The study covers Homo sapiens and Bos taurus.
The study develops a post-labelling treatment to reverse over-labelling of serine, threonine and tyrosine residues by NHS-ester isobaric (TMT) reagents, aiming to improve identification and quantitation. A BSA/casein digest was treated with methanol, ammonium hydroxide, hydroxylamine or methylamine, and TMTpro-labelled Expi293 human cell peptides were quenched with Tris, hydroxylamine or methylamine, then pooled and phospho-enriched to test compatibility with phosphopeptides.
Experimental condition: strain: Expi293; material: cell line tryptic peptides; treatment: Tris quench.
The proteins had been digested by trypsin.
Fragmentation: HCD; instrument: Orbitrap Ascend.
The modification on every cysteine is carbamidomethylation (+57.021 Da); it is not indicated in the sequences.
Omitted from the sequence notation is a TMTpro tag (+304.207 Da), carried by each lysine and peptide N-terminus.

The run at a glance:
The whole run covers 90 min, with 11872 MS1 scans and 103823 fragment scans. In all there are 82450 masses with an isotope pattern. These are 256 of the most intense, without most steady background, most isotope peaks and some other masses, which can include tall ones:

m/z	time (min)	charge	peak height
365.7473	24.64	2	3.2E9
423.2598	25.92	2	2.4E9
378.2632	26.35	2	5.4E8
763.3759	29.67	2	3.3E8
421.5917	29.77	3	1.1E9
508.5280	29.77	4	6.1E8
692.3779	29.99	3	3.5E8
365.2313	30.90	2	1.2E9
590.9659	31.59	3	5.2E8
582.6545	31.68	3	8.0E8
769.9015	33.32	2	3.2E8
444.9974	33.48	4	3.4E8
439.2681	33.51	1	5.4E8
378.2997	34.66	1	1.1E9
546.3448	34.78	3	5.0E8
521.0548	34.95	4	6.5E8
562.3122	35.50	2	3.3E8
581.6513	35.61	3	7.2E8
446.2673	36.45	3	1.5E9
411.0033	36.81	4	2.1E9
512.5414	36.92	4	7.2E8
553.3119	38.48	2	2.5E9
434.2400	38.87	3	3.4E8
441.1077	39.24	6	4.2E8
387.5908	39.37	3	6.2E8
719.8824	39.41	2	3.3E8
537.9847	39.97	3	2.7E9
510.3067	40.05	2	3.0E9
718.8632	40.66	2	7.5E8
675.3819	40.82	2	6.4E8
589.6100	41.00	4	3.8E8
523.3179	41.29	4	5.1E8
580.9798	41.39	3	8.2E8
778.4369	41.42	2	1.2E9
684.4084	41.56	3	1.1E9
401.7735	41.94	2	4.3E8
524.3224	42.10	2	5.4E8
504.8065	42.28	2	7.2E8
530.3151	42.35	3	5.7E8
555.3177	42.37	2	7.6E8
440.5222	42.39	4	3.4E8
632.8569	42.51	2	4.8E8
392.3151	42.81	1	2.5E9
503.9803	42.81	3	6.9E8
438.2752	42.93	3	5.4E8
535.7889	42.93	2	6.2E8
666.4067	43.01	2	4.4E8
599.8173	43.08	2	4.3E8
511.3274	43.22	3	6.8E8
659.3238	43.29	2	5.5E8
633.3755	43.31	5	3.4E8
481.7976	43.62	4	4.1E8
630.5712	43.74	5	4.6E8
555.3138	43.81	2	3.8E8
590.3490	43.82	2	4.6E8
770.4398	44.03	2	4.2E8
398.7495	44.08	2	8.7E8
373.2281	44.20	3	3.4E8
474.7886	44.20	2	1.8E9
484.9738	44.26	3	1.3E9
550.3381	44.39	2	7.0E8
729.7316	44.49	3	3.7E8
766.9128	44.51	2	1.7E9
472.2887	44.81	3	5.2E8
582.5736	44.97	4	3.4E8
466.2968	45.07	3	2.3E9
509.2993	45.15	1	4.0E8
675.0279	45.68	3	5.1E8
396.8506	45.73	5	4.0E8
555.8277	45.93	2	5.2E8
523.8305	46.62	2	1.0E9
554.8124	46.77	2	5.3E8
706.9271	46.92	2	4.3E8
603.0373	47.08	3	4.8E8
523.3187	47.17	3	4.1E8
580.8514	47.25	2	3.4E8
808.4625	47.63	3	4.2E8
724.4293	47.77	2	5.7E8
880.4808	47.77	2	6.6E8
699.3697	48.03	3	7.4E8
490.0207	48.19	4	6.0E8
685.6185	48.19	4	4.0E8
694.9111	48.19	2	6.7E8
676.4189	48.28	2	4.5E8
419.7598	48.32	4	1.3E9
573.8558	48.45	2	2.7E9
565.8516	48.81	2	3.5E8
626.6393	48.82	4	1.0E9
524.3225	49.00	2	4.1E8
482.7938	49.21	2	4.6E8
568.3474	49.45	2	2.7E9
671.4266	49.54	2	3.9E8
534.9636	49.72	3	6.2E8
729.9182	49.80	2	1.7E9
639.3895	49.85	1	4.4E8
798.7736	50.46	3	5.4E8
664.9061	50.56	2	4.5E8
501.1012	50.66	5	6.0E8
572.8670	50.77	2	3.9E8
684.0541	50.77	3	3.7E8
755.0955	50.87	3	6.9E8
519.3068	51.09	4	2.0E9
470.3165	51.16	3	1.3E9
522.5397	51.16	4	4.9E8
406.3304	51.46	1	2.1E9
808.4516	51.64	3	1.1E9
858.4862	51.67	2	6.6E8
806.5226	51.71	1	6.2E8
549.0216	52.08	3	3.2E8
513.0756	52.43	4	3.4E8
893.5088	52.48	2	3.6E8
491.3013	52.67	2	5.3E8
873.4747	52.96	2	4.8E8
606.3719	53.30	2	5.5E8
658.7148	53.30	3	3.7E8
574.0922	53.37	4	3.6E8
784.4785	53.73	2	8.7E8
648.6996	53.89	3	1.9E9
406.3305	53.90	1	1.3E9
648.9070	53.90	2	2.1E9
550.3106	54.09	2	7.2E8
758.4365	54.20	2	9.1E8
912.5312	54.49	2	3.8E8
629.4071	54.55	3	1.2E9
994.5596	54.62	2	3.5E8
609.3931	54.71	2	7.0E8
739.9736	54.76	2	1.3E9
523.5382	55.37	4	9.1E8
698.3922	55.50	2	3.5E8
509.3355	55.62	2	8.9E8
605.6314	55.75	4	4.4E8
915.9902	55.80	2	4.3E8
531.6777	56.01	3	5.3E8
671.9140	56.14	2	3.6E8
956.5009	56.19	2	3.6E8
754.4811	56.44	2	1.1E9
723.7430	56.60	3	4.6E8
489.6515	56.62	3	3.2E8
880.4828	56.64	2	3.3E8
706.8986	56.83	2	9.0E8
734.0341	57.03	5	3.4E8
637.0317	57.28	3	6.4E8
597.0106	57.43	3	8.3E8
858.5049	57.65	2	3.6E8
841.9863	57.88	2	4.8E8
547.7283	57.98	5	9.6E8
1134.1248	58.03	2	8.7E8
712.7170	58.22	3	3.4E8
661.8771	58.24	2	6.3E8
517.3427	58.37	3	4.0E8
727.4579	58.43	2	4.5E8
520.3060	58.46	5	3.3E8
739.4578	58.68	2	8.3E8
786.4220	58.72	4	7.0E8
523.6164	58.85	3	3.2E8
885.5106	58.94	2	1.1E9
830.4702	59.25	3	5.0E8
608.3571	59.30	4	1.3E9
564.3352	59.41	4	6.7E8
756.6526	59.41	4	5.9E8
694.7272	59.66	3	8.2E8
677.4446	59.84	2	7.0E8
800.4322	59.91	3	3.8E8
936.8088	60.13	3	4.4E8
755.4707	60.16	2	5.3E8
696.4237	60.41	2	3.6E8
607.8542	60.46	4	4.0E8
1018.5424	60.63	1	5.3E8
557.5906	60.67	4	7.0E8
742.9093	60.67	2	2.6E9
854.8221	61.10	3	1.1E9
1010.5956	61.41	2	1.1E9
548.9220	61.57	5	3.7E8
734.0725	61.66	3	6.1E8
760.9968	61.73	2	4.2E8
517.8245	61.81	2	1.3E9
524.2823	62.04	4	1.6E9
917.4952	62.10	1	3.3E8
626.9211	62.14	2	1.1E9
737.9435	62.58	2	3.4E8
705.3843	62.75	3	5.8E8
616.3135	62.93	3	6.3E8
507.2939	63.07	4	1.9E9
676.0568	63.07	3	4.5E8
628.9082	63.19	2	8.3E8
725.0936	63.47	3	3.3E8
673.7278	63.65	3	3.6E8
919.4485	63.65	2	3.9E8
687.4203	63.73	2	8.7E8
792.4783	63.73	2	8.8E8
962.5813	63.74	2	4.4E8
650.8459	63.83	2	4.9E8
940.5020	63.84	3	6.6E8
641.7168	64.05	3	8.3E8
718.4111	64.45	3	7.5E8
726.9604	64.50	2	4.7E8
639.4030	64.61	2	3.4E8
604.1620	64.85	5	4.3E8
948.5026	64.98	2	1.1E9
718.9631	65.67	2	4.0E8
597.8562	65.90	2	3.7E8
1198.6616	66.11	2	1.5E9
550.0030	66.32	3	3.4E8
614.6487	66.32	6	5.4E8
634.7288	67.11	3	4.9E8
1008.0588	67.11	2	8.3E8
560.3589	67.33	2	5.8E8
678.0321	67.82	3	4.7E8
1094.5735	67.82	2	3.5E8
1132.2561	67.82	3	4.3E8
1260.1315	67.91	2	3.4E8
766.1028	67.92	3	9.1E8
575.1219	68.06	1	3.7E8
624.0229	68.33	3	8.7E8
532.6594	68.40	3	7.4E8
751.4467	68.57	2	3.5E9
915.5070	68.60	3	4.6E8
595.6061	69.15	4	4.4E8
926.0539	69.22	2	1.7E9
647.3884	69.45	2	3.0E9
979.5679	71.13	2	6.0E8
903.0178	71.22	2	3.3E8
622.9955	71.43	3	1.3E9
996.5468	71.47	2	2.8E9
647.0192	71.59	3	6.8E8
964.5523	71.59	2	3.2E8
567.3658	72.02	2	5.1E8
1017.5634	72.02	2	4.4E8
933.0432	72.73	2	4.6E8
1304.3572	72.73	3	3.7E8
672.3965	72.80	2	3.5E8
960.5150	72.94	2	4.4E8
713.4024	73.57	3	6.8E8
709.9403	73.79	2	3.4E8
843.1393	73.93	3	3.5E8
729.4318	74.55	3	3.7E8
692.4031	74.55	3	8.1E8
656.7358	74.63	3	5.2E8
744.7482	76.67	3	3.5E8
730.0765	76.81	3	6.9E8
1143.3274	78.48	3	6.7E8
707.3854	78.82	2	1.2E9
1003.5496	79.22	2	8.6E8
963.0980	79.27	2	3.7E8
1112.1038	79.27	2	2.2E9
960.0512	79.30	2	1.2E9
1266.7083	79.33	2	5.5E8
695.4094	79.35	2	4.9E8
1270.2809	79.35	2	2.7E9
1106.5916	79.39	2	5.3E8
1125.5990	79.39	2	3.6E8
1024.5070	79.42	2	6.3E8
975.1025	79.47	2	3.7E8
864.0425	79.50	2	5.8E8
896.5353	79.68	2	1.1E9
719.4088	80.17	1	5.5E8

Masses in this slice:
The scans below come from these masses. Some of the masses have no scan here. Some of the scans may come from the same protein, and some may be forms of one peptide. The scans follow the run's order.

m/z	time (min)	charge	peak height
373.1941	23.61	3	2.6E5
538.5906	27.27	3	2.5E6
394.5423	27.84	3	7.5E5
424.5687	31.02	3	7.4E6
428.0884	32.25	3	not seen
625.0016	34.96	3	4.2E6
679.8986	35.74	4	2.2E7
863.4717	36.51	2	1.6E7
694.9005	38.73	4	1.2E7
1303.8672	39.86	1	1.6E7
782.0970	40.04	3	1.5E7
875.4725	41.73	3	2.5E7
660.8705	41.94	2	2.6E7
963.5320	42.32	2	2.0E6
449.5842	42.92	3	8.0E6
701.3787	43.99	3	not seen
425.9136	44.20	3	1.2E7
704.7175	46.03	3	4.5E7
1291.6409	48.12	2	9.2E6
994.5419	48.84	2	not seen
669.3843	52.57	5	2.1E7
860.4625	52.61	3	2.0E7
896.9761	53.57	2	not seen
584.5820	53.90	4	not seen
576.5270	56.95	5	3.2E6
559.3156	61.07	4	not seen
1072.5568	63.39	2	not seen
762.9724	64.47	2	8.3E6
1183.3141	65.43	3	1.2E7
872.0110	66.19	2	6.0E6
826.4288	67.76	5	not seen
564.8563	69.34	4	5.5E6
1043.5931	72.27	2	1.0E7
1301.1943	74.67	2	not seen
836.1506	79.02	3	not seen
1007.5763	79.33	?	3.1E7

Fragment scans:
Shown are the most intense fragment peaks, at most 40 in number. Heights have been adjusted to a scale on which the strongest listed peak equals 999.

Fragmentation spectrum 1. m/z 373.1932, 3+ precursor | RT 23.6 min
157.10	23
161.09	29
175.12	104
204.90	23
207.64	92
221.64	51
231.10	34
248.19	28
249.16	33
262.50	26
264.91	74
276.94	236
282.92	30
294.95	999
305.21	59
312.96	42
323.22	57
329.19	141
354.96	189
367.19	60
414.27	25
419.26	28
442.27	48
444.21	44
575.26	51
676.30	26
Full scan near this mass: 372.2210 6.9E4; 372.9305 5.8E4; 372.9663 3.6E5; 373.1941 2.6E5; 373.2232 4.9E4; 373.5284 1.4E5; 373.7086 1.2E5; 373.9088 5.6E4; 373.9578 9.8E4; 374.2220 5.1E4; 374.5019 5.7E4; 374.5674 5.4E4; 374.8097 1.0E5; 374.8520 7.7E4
Call: HTMDGPR (confidence 0.99)
Marked peaks: y3 329.19, y1 175.12, prec-H2O+++ 367.19, tag ion 305.21, y5 575.26, b1++ 221.64, b1 442.27, y4 444.21, y6 676.30, a1 414.27

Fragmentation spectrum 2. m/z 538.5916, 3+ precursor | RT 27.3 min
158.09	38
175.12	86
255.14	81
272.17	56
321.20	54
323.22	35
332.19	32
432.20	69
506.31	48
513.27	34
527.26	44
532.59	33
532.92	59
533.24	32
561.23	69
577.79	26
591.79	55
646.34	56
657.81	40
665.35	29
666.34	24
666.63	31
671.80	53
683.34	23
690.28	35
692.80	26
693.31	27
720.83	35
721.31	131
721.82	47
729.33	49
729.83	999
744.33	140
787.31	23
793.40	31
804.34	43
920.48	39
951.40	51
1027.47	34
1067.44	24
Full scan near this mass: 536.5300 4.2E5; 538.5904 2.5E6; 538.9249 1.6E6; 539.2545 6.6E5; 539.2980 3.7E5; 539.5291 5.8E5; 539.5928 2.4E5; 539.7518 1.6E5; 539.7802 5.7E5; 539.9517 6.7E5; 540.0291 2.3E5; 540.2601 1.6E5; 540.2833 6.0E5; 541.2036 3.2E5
Call: SRDFNEECPR (confidence 0.99)
Marked peaks: y1 175.12, y2-NH3 255.14, y3 432.20, prec-NH3+++ 532.92, y2 272.17, b3-NH3 646.34, b7++ 591.79, b8++ 671.80, y7 951.40, b6++ 527.26, y6 804.34, y1-NH3 158.09, y5 690.28, prec-H2O+++ 532.59, b3++ 332.19, internal RDFN 533.24, y6-NH3 787.31

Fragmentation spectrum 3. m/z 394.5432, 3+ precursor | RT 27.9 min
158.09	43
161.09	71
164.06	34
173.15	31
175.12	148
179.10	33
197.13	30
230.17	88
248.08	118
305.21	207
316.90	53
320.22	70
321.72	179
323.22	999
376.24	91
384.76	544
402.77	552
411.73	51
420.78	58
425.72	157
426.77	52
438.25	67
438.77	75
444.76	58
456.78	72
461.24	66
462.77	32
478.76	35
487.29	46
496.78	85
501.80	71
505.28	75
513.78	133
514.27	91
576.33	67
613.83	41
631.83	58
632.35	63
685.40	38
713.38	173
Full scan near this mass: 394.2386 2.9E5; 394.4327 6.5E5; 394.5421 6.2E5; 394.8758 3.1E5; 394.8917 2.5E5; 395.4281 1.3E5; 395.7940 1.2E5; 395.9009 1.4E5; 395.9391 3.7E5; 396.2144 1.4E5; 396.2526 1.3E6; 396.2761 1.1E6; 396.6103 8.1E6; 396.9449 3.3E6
Call: AEAHHAEL (confidence 0.70)
Marked peaks: tag ion 305.21, b4 713.38, b5++ 425.72, b1 376.24, b2 505.28, b3 576.33, b6++ 461.24, b2-H2O 487.29

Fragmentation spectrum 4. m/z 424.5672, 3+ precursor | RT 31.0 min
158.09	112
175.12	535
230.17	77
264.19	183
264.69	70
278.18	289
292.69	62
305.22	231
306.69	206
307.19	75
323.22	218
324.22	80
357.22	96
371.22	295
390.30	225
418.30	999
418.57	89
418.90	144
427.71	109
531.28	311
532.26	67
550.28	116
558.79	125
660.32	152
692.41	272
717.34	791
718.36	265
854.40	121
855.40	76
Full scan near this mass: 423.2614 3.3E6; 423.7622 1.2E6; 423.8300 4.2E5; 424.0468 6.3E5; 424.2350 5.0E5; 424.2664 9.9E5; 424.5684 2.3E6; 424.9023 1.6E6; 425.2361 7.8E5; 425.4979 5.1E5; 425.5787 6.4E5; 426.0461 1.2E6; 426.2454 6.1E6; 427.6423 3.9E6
Call: LHGELQDR (confidence 0.98)
Marked peaks: b1 418.30, y6 717.34, y1 175.12, y4 531.28, b2++ 278.18, a1 390.30, b3++ 306.69, prec-NH3+++ 418.90, y7 854.40, y1-NH3 158.09, y7++ 427.71, prec-H2O+++ 418.57

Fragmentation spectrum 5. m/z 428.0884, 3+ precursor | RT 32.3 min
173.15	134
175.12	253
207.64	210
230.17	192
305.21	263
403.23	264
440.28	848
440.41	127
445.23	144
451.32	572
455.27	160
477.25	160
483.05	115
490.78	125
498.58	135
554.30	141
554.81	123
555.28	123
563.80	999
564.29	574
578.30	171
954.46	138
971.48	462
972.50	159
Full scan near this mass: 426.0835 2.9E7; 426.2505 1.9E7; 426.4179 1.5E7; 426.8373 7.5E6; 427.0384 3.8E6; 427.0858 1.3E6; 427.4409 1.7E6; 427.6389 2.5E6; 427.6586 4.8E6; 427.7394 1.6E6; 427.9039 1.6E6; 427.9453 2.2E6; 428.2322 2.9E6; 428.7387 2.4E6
Call: not identified

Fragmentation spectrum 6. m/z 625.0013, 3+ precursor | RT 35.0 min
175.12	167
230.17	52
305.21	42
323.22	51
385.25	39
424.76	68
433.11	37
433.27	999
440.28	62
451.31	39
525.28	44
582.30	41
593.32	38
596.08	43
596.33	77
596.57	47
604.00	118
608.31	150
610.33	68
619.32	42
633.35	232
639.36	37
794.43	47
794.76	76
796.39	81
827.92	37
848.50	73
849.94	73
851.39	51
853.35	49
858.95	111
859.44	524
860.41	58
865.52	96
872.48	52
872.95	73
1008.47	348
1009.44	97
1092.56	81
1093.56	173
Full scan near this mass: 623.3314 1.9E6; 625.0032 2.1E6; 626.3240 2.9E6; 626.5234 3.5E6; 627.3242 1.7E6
Call: TSDSTPDPQRVPLR (confidence 0.90)
Marked peaks: y7++ 433.27, b7 1008.47, y11++ 633.35, y1 175.12, b3 608.31, y7 865.52, b5 796.39, b13++ 849.94, y7-NH3 848.50, y7-NH3++ 424.76, tag ion 305.21, prec-NH3+++ 619.32, y3 385.25

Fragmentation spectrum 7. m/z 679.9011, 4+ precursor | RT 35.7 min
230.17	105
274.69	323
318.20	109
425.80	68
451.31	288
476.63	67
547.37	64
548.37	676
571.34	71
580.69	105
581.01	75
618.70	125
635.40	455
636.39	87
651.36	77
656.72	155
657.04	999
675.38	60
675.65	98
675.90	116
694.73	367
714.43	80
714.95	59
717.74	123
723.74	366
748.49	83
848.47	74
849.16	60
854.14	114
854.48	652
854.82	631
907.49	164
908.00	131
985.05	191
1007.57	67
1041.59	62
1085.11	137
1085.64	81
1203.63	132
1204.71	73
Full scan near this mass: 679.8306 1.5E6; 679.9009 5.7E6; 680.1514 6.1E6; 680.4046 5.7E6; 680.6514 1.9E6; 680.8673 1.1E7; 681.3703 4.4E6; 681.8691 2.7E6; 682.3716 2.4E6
Call: KKEEPSQNDISPK (confidence 0.99)
Marked peaks: b9+++ 657.04, y2 548.37, y3 635.40, b10+++ 694.73, b11+++ 723.74, y2++ 274.69, y1 451.31, b9++ 985.05, b11++ 1085.11, b8+++ 618.70, prec-NH3++++ isotope 675.90, y3++ 318.20, b7+++ 580.69, prec-NH3++++ 675.65, y4 748.49, b4+++ 476.63, b10++ 1041.59, prec-H2O++++ 675.38

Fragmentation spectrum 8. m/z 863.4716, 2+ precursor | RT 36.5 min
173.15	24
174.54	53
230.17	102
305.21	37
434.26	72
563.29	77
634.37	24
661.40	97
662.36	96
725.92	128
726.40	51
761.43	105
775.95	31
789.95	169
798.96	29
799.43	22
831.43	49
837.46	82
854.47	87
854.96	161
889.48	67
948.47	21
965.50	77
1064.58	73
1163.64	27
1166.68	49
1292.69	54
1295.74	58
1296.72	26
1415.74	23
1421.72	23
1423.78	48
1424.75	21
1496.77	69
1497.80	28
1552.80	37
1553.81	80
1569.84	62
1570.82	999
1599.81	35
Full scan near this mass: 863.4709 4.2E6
Call: EEVVQKEQE (confidence 0.99)
Marked peaks: b8++ 789.95, prec-NH3++ 854.96, b7++ 725.92, b4 761.43, b6++ 661.40, b3 662.36, prec-H2O++ 854.47, y4 837.46, b2 563.29, y5 965.50, y6 1064.58, b1 434.26, b5 889.48, y8 1292.69, tag ion 305.21, y7 1163.64, a3 634.37

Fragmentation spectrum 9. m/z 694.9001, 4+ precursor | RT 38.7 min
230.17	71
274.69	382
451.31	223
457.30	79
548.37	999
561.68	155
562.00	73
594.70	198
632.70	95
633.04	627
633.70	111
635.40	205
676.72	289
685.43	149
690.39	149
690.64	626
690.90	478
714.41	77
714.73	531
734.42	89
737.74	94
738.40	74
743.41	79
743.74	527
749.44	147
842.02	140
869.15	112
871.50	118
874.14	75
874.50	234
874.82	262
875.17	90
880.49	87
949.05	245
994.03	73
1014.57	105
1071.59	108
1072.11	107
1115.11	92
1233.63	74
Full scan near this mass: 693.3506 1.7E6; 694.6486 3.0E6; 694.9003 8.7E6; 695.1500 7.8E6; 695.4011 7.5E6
Call: KKAEPSEVDMNSPK (confidence 0.99)
Marked peaks: y2 548.37, b9+++ 633.04, prec-NH3++++ 690.64, b11+++ 714.73, b12+++ 743.74, prec-NH3++++ isotope 690.90, y2++ 274.69, b10+++ 676.72, b9++ 949.05, y1 451.31, y3 635.40, b8+++ 594.70, b7+++ 561.68, prec-H2O++++ 690.39, y4 749.44, b7++ 842.02, b11++ 1071.59, b10++ 1014.57, b12++ 1115.11, y5 880.49, b4+++ 457.30

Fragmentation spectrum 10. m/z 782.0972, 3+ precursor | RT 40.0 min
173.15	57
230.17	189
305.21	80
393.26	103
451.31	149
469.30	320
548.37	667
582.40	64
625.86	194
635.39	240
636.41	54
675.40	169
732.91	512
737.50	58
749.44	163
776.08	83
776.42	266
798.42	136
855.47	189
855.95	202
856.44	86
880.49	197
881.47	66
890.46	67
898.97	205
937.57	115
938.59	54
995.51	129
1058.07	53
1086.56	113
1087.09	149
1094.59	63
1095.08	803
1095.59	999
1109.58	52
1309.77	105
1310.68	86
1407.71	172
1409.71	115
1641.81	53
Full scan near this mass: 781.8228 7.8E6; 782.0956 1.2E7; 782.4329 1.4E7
Relative to scan 9, the neutral mass is about 432.30 Da lighter. Recurring here: scan 9's y1, y2, y3, y4 and y5. Moved by the same mass, divided by the ion's charge: scan 9's b7++ to 625.86 (b6++ here), b9++ to 732.91 (b8++ here), b10++ to 798.42 (b9++ here), b12++ to 898.97 (b11++ here).
Call: KAEPSEVDMNSPK (confidence 0.99)
Marked peaks: y2 548.37, b8++ 732.91, b3++ 469.30, prec-NH3+++ 776.42, y3 635.39, b11++ 898.97, y5 880.49, b6++ 625.86, b10++ 855.47, y10 1407.71, b7++ 675.40, y4 749.44, y1 451.31, b9++ 798.42, y6 995.51, y9 1310.68, prec-H2O+++ 776.08, tag ion 305.21, b11-NH3++ 890.46, y7 1094.59, b1 737.50

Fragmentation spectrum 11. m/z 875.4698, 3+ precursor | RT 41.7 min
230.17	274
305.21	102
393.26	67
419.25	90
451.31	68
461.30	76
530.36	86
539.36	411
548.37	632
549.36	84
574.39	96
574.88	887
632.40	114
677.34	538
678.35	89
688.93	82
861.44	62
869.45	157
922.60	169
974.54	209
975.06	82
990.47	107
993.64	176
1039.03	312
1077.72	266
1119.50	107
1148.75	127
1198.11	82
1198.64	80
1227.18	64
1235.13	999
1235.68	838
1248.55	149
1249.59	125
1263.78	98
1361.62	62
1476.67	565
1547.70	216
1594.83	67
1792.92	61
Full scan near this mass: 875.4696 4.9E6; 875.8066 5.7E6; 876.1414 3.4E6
Call: NEEPSEEEIDAPKPK (confidence 0.99)
Marked peaks: y5++ 574.88, y2 548.37, b10 1476.67, b3 677.34, y4++ 539.36, b13++ 1039.03, y4 1077.72, b11 1547.70, y12++ 974.54, prec-H2O+++ 869.45, b8 1248.55, y5 1148.75, y6++ 632.40, b6 990.47, b7 1119.50, tag ion 305.21, y6 1263.78, b1 419.25, y2-H2O 530.36, y7++ 688.93, y1 451.31, b9 1361.62

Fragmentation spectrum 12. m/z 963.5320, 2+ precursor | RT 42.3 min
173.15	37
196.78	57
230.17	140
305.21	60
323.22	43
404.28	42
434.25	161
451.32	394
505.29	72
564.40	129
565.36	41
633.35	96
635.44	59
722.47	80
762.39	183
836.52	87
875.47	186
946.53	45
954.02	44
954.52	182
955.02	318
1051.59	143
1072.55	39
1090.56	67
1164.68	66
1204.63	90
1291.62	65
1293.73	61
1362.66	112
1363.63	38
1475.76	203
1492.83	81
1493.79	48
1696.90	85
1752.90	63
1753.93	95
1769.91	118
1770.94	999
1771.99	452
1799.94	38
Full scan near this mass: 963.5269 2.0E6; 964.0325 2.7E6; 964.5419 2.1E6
Call: EAQELSQNSAIK (confidence 0.99)
Marked peaks: y1 451.32, prec-NH3++ 955.02, b11 1475.76, b5 875.47, b4 762.39, prec-H2O++ 954.52, b1 434.25, y7 1051.59, y2 564.40, b10 1362.66, b3 633.35, b8 1204.63, y5 836.52, y11 1492.83, y4 722.47, b2 505.29, b7 1090.56, y8 1164.68, b9 1291.62, y9 1293.73, tag ion 305.21, y3 635.44, b7-H2O 1072.55

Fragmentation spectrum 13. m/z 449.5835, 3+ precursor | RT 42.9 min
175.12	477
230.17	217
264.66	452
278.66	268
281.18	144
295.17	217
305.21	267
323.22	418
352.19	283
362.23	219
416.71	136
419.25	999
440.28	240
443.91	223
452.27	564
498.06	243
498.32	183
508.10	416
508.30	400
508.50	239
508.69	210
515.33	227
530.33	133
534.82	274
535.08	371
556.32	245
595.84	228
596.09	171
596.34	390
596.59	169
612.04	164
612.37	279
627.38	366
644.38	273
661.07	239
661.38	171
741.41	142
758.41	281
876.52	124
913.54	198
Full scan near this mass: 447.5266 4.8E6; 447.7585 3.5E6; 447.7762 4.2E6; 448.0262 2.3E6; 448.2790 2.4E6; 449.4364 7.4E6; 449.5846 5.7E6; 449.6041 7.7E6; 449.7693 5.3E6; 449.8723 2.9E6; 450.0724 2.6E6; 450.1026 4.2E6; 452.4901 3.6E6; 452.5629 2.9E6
Call: FHNELNLR (confidence 0.95)
Marked peaks: b1 452.27, y1 175.12, b3++ 352.19, y6 758.41, y5 644.38, tag ion 305.21, y4 515.33, prec-NH3+++ 443.91, b2++ 295.17, b4++ 416.71

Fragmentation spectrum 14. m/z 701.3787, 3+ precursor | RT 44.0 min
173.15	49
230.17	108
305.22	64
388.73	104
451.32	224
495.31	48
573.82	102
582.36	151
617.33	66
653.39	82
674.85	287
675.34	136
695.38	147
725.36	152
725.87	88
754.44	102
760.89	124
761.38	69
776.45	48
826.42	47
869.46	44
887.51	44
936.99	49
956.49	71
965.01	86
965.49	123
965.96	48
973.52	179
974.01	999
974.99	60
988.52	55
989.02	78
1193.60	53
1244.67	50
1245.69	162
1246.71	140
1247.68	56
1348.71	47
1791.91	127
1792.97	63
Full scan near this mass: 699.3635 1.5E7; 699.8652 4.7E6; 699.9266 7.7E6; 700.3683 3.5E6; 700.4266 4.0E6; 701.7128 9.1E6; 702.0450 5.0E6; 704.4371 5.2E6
Call: LRSDAGLESDTAMK (confidence 0.99)
Marked peaks: b10++ 674.85, y1 451.32, y2 582.36, prec-H2O+++ 695.38, b12++ 760.89, b4++ 388.73, b8++ 573.82, y4 754.44, y3 653.39, y6 956.49, b9++ 617.33, tag ion 305.22, b4 776.45, b10 1348.71, b13++ 826.42, y5 869.46

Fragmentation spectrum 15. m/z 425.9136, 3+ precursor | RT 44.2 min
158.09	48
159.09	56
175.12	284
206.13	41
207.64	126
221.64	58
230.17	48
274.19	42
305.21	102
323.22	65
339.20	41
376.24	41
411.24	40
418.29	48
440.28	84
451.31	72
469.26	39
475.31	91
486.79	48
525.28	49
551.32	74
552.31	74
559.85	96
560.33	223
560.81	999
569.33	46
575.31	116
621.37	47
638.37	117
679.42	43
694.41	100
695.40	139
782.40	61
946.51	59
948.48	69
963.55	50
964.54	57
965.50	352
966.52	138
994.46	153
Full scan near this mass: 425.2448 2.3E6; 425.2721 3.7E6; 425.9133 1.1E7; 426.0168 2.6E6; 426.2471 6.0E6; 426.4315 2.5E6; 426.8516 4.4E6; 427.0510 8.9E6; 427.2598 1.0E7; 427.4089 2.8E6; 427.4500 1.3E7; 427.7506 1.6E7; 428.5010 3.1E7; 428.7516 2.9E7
Call: LGYLNHVR (confidence 0.90)
Marked peaks: y1 175.12, b3 638.37, tag ion 305.21, b2 475.31, b7++ 551.32, y4 525.28, y1-NH3 158.09, b1 418.29, y2 274.19, y3++ 206.13, y3 411.24

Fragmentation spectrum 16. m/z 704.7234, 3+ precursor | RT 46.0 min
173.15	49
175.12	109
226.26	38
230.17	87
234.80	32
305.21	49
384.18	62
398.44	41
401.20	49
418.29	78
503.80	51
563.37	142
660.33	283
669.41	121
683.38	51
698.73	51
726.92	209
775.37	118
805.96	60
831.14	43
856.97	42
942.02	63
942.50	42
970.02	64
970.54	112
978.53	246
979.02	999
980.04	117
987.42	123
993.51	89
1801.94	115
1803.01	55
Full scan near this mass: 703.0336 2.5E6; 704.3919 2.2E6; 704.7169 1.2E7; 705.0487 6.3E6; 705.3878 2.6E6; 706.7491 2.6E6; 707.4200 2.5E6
Call: IQFKPDDGTTPER (confidence 0.90)
Marked peaks: y6 660.33, b7++ 726.92, b4++ 563.37, y9 987.42, b6++ 669.41, y7 775.37, y1 175.12, b1 418.29, b9++ 805.96, prec-H2O+++ 698.73

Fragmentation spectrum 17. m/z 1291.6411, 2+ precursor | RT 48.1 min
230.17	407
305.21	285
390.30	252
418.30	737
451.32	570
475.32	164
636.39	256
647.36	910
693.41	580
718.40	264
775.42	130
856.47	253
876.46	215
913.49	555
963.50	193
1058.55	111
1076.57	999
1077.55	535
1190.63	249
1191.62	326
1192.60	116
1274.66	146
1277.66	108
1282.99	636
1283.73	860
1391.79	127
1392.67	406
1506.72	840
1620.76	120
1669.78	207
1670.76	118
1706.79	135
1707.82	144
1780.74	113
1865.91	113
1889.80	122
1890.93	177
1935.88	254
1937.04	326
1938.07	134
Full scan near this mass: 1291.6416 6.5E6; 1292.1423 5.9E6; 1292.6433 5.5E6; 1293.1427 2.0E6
Call: IGGDAGTSLNSNDYGYGGQK (confidence 0.95); else IGGDAGTSNLSNDYGYGGQK (confidence 0.05)
The order of two neighbouring residues is in doubt.
Marked peaks (best match): y7 1076.57, b4 647.36, b13 1506.72, b1 418.30, y4 693.41, y1 451.32, y6 913.49, y10 1392.67, b10 isotope 1191.62, tag ion 305.21, b5 718.40, y3 636.39, y5 856.47, a1 390.30, b10 1190.63, b7 876.46, b14 1669.78, b8 963.50, b2 475.32, y13 1706.79, b6 775.42, b9-H2O 1058.55, b11 1277.66

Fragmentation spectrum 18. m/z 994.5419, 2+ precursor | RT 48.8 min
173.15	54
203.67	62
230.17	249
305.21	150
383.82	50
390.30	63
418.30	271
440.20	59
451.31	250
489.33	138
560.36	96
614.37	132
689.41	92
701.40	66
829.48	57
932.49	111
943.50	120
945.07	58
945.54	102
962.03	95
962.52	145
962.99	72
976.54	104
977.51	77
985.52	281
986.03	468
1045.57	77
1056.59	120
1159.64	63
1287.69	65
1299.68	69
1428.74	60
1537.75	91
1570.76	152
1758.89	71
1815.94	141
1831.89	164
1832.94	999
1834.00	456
Call: IAAENELNQSYK (confidence 0.99)
Marked peaks: prec-NH3++ 986.03, b1 418.30, y1 451.31, y11 1570.76, tag ion 305.21, b2 489.33, y2 614.37, y5 943.50, y6 1056.59, b6 932.49, b3 560.36, b4 689.41, b11 1537.75, b7 1045.57, y8 1299.68, y3 701.40, b9 1287.69, b8 1159.64, a1 390.30, y9 1428.74, y4 829.48

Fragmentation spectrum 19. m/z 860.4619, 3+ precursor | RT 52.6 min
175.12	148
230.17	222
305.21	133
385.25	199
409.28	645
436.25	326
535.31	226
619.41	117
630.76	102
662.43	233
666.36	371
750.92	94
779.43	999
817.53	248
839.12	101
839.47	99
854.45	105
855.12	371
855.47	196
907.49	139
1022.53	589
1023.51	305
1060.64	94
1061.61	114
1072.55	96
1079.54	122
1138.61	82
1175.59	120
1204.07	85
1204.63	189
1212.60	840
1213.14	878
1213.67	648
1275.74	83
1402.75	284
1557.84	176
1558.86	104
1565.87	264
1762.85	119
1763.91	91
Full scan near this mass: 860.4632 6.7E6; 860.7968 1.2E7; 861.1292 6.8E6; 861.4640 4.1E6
Call: MVMIQDGPQNTGADKPLR (confidence 0.99)
Marked peaks: b4 779.43, y4++ 409.28, b6 1022.53, b3 666.36, b1 436.25, b2 535.31, y3 385.25, y12 1557.84, y1 175.12, b5 907.49, tag ion 305.21, b7 1079.54, b14 1762.85, prec-H2O+++ 854.45, y17++ 1072.55, y11++ 750.92, y7 1060.64, y9 1275.74

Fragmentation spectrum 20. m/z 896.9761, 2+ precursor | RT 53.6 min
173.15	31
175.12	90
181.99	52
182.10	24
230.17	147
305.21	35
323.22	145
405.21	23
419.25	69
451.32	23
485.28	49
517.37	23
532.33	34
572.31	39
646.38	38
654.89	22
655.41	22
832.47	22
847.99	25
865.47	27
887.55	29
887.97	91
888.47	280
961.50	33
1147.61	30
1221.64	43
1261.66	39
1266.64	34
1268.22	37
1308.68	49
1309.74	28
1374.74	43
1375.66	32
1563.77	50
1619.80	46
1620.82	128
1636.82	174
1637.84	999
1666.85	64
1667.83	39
Call: NLNNSNLFSPVNR (confidence 0.99)
Marked peaks: prec-NH3++ 888.47, prec-H2O++ 887.97, y1 175.12, b1 419.25, y4 485.28, b9 1308.68, b8 1221.64, y5 572.31, b3 646.38, tag ion 305.21, b6 961.50, y7 832.47

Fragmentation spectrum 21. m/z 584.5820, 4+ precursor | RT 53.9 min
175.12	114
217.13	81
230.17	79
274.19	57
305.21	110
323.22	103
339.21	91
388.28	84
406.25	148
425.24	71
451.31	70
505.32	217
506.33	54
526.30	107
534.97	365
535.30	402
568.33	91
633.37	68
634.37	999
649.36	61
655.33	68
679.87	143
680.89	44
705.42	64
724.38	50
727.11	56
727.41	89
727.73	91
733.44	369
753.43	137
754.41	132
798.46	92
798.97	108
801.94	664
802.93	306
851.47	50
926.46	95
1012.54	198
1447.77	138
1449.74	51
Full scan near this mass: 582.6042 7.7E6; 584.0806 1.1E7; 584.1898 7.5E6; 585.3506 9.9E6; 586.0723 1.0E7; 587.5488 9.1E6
Call: TVEVPFKGDVEHTIR (confidence 0.99)
Marked peaks: b3 634.37, y11++ 801.94, b4 733.44, y11+++ 534.97, b2 505.32, b1 406.25, y9++ 679.87, y10++ 753.43, y6 754.41, y1 175.12, tag ion 305.21, y4 526.30, y8 926.46, b7++ 705.42, y12++ 851.47

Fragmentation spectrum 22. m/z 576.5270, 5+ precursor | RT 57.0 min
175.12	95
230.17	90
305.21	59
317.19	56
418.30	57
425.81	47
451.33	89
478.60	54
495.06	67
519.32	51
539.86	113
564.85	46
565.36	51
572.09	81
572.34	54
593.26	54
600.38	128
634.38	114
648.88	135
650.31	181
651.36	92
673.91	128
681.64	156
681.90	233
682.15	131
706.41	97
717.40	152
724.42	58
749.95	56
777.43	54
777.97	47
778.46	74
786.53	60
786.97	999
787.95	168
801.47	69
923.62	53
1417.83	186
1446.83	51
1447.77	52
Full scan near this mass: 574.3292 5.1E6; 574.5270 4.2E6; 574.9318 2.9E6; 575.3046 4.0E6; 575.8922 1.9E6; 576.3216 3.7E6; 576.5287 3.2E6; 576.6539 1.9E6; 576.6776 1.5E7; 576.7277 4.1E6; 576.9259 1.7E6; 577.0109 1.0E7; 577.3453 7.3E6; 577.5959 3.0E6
Call: LKDYAFVHFEDRGAAVK (confidence 0.90)
Marked peaks: y10++ 717.40, y9++ 648.88, b6++ 673.91, b5++ 600.38, y1 451.33, b1 418.30, y10+++ 478.60, b2++ 425.81, b4++ 564.85

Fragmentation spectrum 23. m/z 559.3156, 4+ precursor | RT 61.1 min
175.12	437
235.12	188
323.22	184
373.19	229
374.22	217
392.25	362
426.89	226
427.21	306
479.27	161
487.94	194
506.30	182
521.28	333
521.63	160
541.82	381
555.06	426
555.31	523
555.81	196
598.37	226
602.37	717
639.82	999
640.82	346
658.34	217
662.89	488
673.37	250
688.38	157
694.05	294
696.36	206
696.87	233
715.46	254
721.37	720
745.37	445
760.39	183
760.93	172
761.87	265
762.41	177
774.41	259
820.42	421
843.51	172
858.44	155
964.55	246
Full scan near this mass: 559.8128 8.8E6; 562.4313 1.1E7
Call: SPLLQLPHIEEDNLRR (confidence 0.90)
Marked peaks: y10++ 639.82, b3 602.37, y1 175.12, b1 392.25, b4 715.46, y11++ isotope 696.87, y10+++ 426.89, y11++ 696.36, y12++ 760.39, b5 843.51
Apparently also in the isolation window: SVDDVLSHFAQR (3+), giving y4 521.28, y5 658.34, y6 745.37, y7 858.44

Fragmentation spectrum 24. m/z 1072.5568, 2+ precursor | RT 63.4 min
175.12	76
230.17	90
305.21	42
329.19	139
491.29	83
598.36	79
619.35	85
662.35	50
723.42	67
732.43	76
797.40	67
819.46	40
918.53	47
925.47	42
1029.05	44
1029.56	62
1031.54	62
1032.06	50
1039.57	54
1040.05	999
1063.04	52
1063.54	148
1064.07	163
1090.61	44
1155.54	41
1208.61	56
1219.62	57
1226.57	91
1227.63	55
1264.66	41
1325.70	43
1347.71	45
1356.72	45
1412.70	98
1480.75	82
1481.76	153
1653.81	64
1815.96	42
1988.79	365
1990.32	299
Call: WQLSVATEQPELEGPR (confidence 0.99)
Marked peaks: prec-NH3++ 1064.07, prec-H2O++ 1063.54, y3 329.19, y13 1412.70, y11 1226.57, b2 619.35, b1 491.29, y1 175.12, b3 732.43, y7 797.40, y15 1653.81, y11-H2O 1208.61, b5 918.53, b9 1347.71, b7 1090.61, tag ion 305.21, y8 925.47, b13 1815.96, y10 1155.54, b4 819.46

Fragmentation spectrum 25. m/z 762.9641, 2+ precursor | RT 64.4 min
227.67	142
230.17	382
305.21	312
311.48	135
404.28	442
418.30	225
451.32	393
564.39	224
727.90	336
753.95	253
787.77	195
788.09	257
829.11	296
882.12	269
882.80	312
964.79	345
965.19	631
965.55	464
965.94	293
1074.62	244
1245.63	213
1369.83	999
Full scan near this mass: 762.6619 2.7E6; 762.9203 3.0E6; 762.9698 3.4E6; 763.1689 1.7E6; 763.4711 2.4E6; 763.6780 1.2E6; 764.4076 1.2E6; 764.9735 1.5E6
Call: not identified

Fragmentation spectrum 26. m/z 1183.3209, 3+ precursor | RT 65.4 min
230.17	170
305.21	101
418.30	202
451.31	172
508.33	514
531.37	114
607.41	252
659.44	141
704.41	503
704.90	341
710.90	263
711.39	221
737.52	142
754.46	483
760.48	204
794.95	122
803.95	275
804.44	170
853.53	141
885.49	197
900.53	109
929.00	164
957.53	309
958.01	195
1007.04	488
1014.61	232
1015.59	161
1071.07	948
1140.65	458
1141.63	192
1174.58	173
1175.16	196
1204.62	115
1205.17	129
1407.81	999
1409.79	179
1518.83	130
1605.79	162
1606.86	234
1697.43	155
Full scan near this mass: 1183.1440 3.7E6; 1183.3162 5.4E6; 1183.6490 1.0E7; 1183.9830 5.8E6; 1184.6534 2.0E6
Call: KYGGPPPDSVYSGVQPGIGTEVFVGK (confidence 0.99)
Marked peaks: y11 1407.81, b15++ 1071.07, y2 508.33, y11++ 704.41, b14++ 1007.04, y4 754.46, y8 1140.65, b13++ 957.53, b10++ 803.95, b8++ 710.90, y3 607.41, b10 1606.86, b4 1014.61, b11++ 885.49, y1 451.31, b12++ 929.00, b1 737.52, y5 853.53, y12-NH3 1518.83, b10-H2O++ 794.95, tag ion 305.21

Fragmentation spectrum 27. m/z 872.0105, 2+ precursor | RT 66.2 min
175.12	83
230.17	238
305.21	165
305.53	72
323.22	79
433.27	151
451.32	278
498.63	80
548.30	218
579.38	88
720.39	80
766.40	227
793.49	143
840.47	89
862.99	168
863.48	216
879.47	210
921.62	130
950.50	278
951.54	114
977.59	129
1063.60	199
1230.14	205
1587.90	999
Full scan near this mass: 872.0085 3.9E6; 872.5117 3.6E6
Call: QDAFLALTQK (confidence 0.99)
Marked peaks: y1 451.32, b4 766.40, b2 548.30, b5 879.47, b7 1063.60, tag ion 305.21, b1 433.27, y2 579.38

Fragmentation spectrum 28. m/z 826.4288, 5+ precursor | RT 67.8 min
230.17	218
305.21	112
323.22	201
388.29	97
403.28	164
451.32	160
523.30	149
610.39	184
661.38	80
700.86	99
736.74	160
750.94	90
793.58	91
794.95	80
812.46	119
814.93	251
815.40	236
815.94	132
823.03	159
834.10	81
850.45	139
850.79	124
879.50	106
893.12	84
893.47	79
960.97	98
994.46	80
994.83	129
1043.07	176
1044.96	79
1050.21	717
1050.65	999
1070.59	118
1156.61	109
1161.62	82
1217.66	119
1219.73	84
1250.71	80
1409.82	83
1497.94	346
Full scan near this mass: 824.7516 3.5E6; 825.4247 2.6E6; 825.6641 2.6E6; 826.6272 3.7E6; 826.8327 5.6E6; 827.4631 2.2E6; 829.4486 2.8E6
Call: RILNEDGSPNLDFKPEDQPHFDIKDEF (confidence 0.60)
Marked peaks: b12++ 814.93, b14+++ 736.74, prec-NH3^5 823.03, b6++ 523.30, b17+++ 850.45, b16++ 1217.66, y6 1070.59, tag ion 305.21, y13++ 960.97, y15+++ 834.10

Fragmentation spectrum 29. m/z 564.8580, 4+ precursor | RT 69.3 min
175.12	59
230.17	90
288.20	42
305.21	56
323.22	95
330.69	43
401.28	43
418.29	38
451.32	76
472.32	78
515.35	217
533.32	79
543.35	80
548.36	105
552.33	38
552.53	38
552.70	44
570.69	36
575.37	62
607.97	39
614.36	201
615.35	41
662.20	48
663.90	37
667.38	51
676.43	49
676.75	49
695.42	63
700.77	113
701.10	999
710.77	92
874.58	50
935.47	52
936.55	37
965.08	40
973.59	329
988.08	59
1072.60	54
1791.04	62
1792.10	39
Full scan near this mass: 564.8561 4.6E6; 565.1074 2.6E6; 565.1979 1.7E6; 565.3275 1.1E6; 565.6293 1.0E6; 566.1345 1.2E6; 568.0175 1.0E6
Call: LDFKDVLLRPK (confidence 0.99)
Marked peaks: y6++ 515.35, b5++ 614.36, y2 548.36, b2 533.32, y1 451.32, y9+++ 575.37, b1 418.29, b6++ 663.90

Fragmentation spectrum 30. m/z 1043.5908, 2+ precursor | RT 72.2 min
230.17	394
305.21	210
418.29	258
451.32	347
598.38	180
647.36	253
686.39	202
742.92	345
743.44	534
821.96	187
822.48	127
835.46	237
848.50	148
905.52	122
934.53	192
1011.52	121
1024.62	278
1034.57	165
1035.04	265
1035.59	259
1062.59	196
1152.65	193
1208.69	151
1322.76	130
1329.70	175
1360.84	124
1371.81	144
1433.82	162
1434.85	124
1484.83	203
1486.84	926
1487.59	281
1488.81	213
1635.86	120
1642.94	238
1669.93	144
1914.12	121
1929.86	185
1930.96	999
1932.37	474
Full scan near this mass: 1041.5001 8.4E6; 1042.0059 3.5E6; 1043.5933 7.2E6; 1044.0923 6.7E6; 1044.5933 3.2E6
Call: LSQMAVQGLQQFK (confidence 0.99)
Marked peaks: y1 451.32, y6 1024.62, b1 418.29, b5 835.46, b11 1488.81, tag ion 305.21, b7 1062.59, y7 1152.65, b6 934.53, y2 598.38, prec-H2O++ 1034.57, y9 1322.76, b12 1635.86

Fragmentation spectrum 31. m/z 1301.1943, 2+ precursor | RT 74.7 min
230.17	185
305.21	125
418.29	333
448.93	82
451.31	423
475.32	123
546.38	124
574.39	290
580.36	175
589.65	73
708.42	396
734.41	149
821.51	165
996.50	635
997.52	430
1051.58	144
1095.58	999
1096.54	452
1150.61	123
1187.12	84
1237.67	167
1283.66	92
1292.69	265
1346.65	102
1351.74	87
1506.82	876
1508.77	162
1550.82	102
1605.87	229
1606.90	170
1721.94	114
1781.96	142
Call: LGVCFDVPTASVTEIQEK (confidence 0.99)
Marked peaks: b7 1095.58, y11 1506.82, b6 996.50, y1 451.31, y3 708.42, b1 418.29, b3 574.39, prec-NH3++ 1292.69, y12 1605.87, y2 580.36, y8 1237.67, y4 821.51, b4 734.41, y6 1051.58, tag ion 305.21, a3 546.38, b2 475.32, b12 1550.82

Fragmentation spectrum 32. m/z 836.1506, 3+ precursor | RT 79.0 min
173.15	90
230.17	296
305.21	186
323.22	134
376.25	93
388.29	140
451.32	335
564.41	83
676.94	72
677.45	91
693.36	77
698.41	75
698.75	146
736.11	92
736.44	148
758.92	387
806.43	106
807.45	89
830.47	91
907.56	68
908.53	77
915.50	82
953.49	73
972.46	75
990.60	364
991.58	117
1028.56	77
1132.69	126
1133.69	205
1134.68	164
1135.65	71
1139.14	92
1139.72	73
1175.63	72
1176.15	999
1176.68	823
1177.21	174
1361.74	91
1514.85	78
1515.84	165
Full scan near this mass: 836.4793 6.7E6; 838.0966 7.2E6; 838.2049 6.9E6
Call: AMEGIFMKPSELLK (confidence 0.99)
Marked peaks: b8++ 758.92, y6 990.60, y1 451.32, tag ion 305.21, y12-H2O++ 991.58, b5 806.43, b1 376.25, prec-NH3+++ 830.47, b9++ 807.45, y2 564.41, b11++ 915.50, b4 693.36, b13++ 1028.56, b6 953.49, y10++ 907.56

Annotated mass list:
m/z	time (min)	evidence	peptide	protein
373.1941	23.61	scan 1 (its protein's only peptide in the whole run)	HTMDGPR	HS2ST1 (rests on one peptide)
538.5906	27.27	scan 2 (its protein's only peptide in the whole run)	SRDFNEECPR	ILK (rests on one peptide)
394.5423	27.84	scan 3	AEAHHAEL (uncertain)	SDF2, if the peptide is right
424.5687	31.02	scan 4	LHGELQDR	DDX21
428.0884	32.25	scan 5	not assigned	-
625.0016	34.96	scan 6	TSDSTPDPQRVPLR	NUP98
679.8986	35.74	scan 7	KKEEPSQNDISPK	DDX21
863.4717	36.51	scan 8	EEVVQKEQE	EIF4H
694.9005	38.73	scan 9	KKAEPSEVDMNSPK	DDX21
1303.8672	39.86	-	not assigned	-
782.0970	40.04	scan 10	KAEPSEVDMNSPK	DDX21
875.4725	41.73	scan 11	NEEPSEEEIDAPKPK	DDX21
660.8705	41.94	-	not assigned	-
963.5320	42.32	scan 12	EAQELSQNSAIK	DDX21
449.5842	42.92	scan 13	FHNELNLR	IPO8
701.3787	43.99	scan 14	LRSDAGLESDTAMK	DDX21
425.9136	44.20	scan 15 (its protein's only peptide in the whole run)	LGYLNHVR	MNAT1 (rests on one peptide)
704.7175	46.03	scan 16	IQFKPDDGTTPER	FUBP1
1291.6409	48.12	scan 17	IGGDAGTSLNSNDYGYGGQK	FUBP1
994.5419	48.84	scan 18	IAAENELNQSYK	IPO8
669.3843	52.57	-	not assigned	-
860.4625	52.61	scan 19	MVMIQDGPQNTGADKPLR	FUBP1
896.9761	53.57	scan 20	NLNNSNLFSPVNR	NUP98
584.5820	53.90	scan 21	TVEVPFKGDVEHTIR	GMPR2
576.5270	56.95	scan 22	LKDYAFVHFEDRGAAVK	HNRNPR
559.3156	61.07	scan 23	SPLLQLPHIEEDNLRR	SEC63
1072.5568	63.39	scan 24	WQLSVATEQPELEGPR	DDX21
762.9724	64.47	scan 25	not assigned	-
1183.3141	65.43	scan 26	KYGGPPPDSVYSGVQPGIGTEVFVGK	HNRNPR
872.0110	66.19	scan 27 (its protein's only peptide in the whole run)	QDAFLALTQK	LARS2 (rests on one peptide)
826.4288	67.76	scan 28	RILNEDGSPNLDFKPEDQPHFDIKDEF (uncertain)	NENF, if the peptide is right
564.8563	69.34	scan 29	LDFKDVLLRPK	GMPR2 (or a close relative)
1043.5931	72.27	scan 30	LSQMAVQGLQQFK	SEC63
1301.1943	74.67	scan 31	LGVCFDVPTASVTEIQEK	DDX21
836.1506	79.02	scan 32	AMEGIFMKPSELLK	SDF2
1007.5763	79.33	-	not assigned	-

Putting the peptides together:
- Scans 4, 7, 9, 10, 11, 12, 14, 24 and 31: 9 peptides of Nucleolar RNA helicase 2 (DDX21, Q9NR30). These scans cover residues 5-18, 60-73, 79-91, 117-131, 248-255, 450-461, 679-696 and 703-718 of its 783 residues.
- Scans 6 and 20: 2 peptides of Nuclear pore complex protein Nup98-Nup96 (NUP98, P52948). These scans cover residues 604-616 and 1768-1781 of its 1817 residues.
- Scans 13 and 18: 2 peptides of Importin-8 (IPO8, O15397). These scans cover residues 20-31 and 489-496 of its 1037 residues.
- Scans 16, 17 and 19: 3 peptides of Far upstream element-binding protein 1 (FUBP1, Q96AE4). These scans cover residues 45-64, 219-236 and 309-321 of its 644 residues.
- Scans 21 and 29: 2 peptides of GMP reductase 2 (GMPR2, Q9P2T1). These scans cover residues 10-20 and 292-306 of its 348 residues. 1 of the peptides could also come from a close relative.
- Scans 22 and 26: 2 peptides of Heterogeneous nuclear ribonucleoprotein R (HNRNPR, O43390). These scans cover residues 146-171 and 373-389 of its 633 residues.
- Scans 23 and 30: 2 peptides of Translocation protein SEC63 homolog (SEC63, Q9UGP8). These scans cover residues 369-397 of its 760 residues.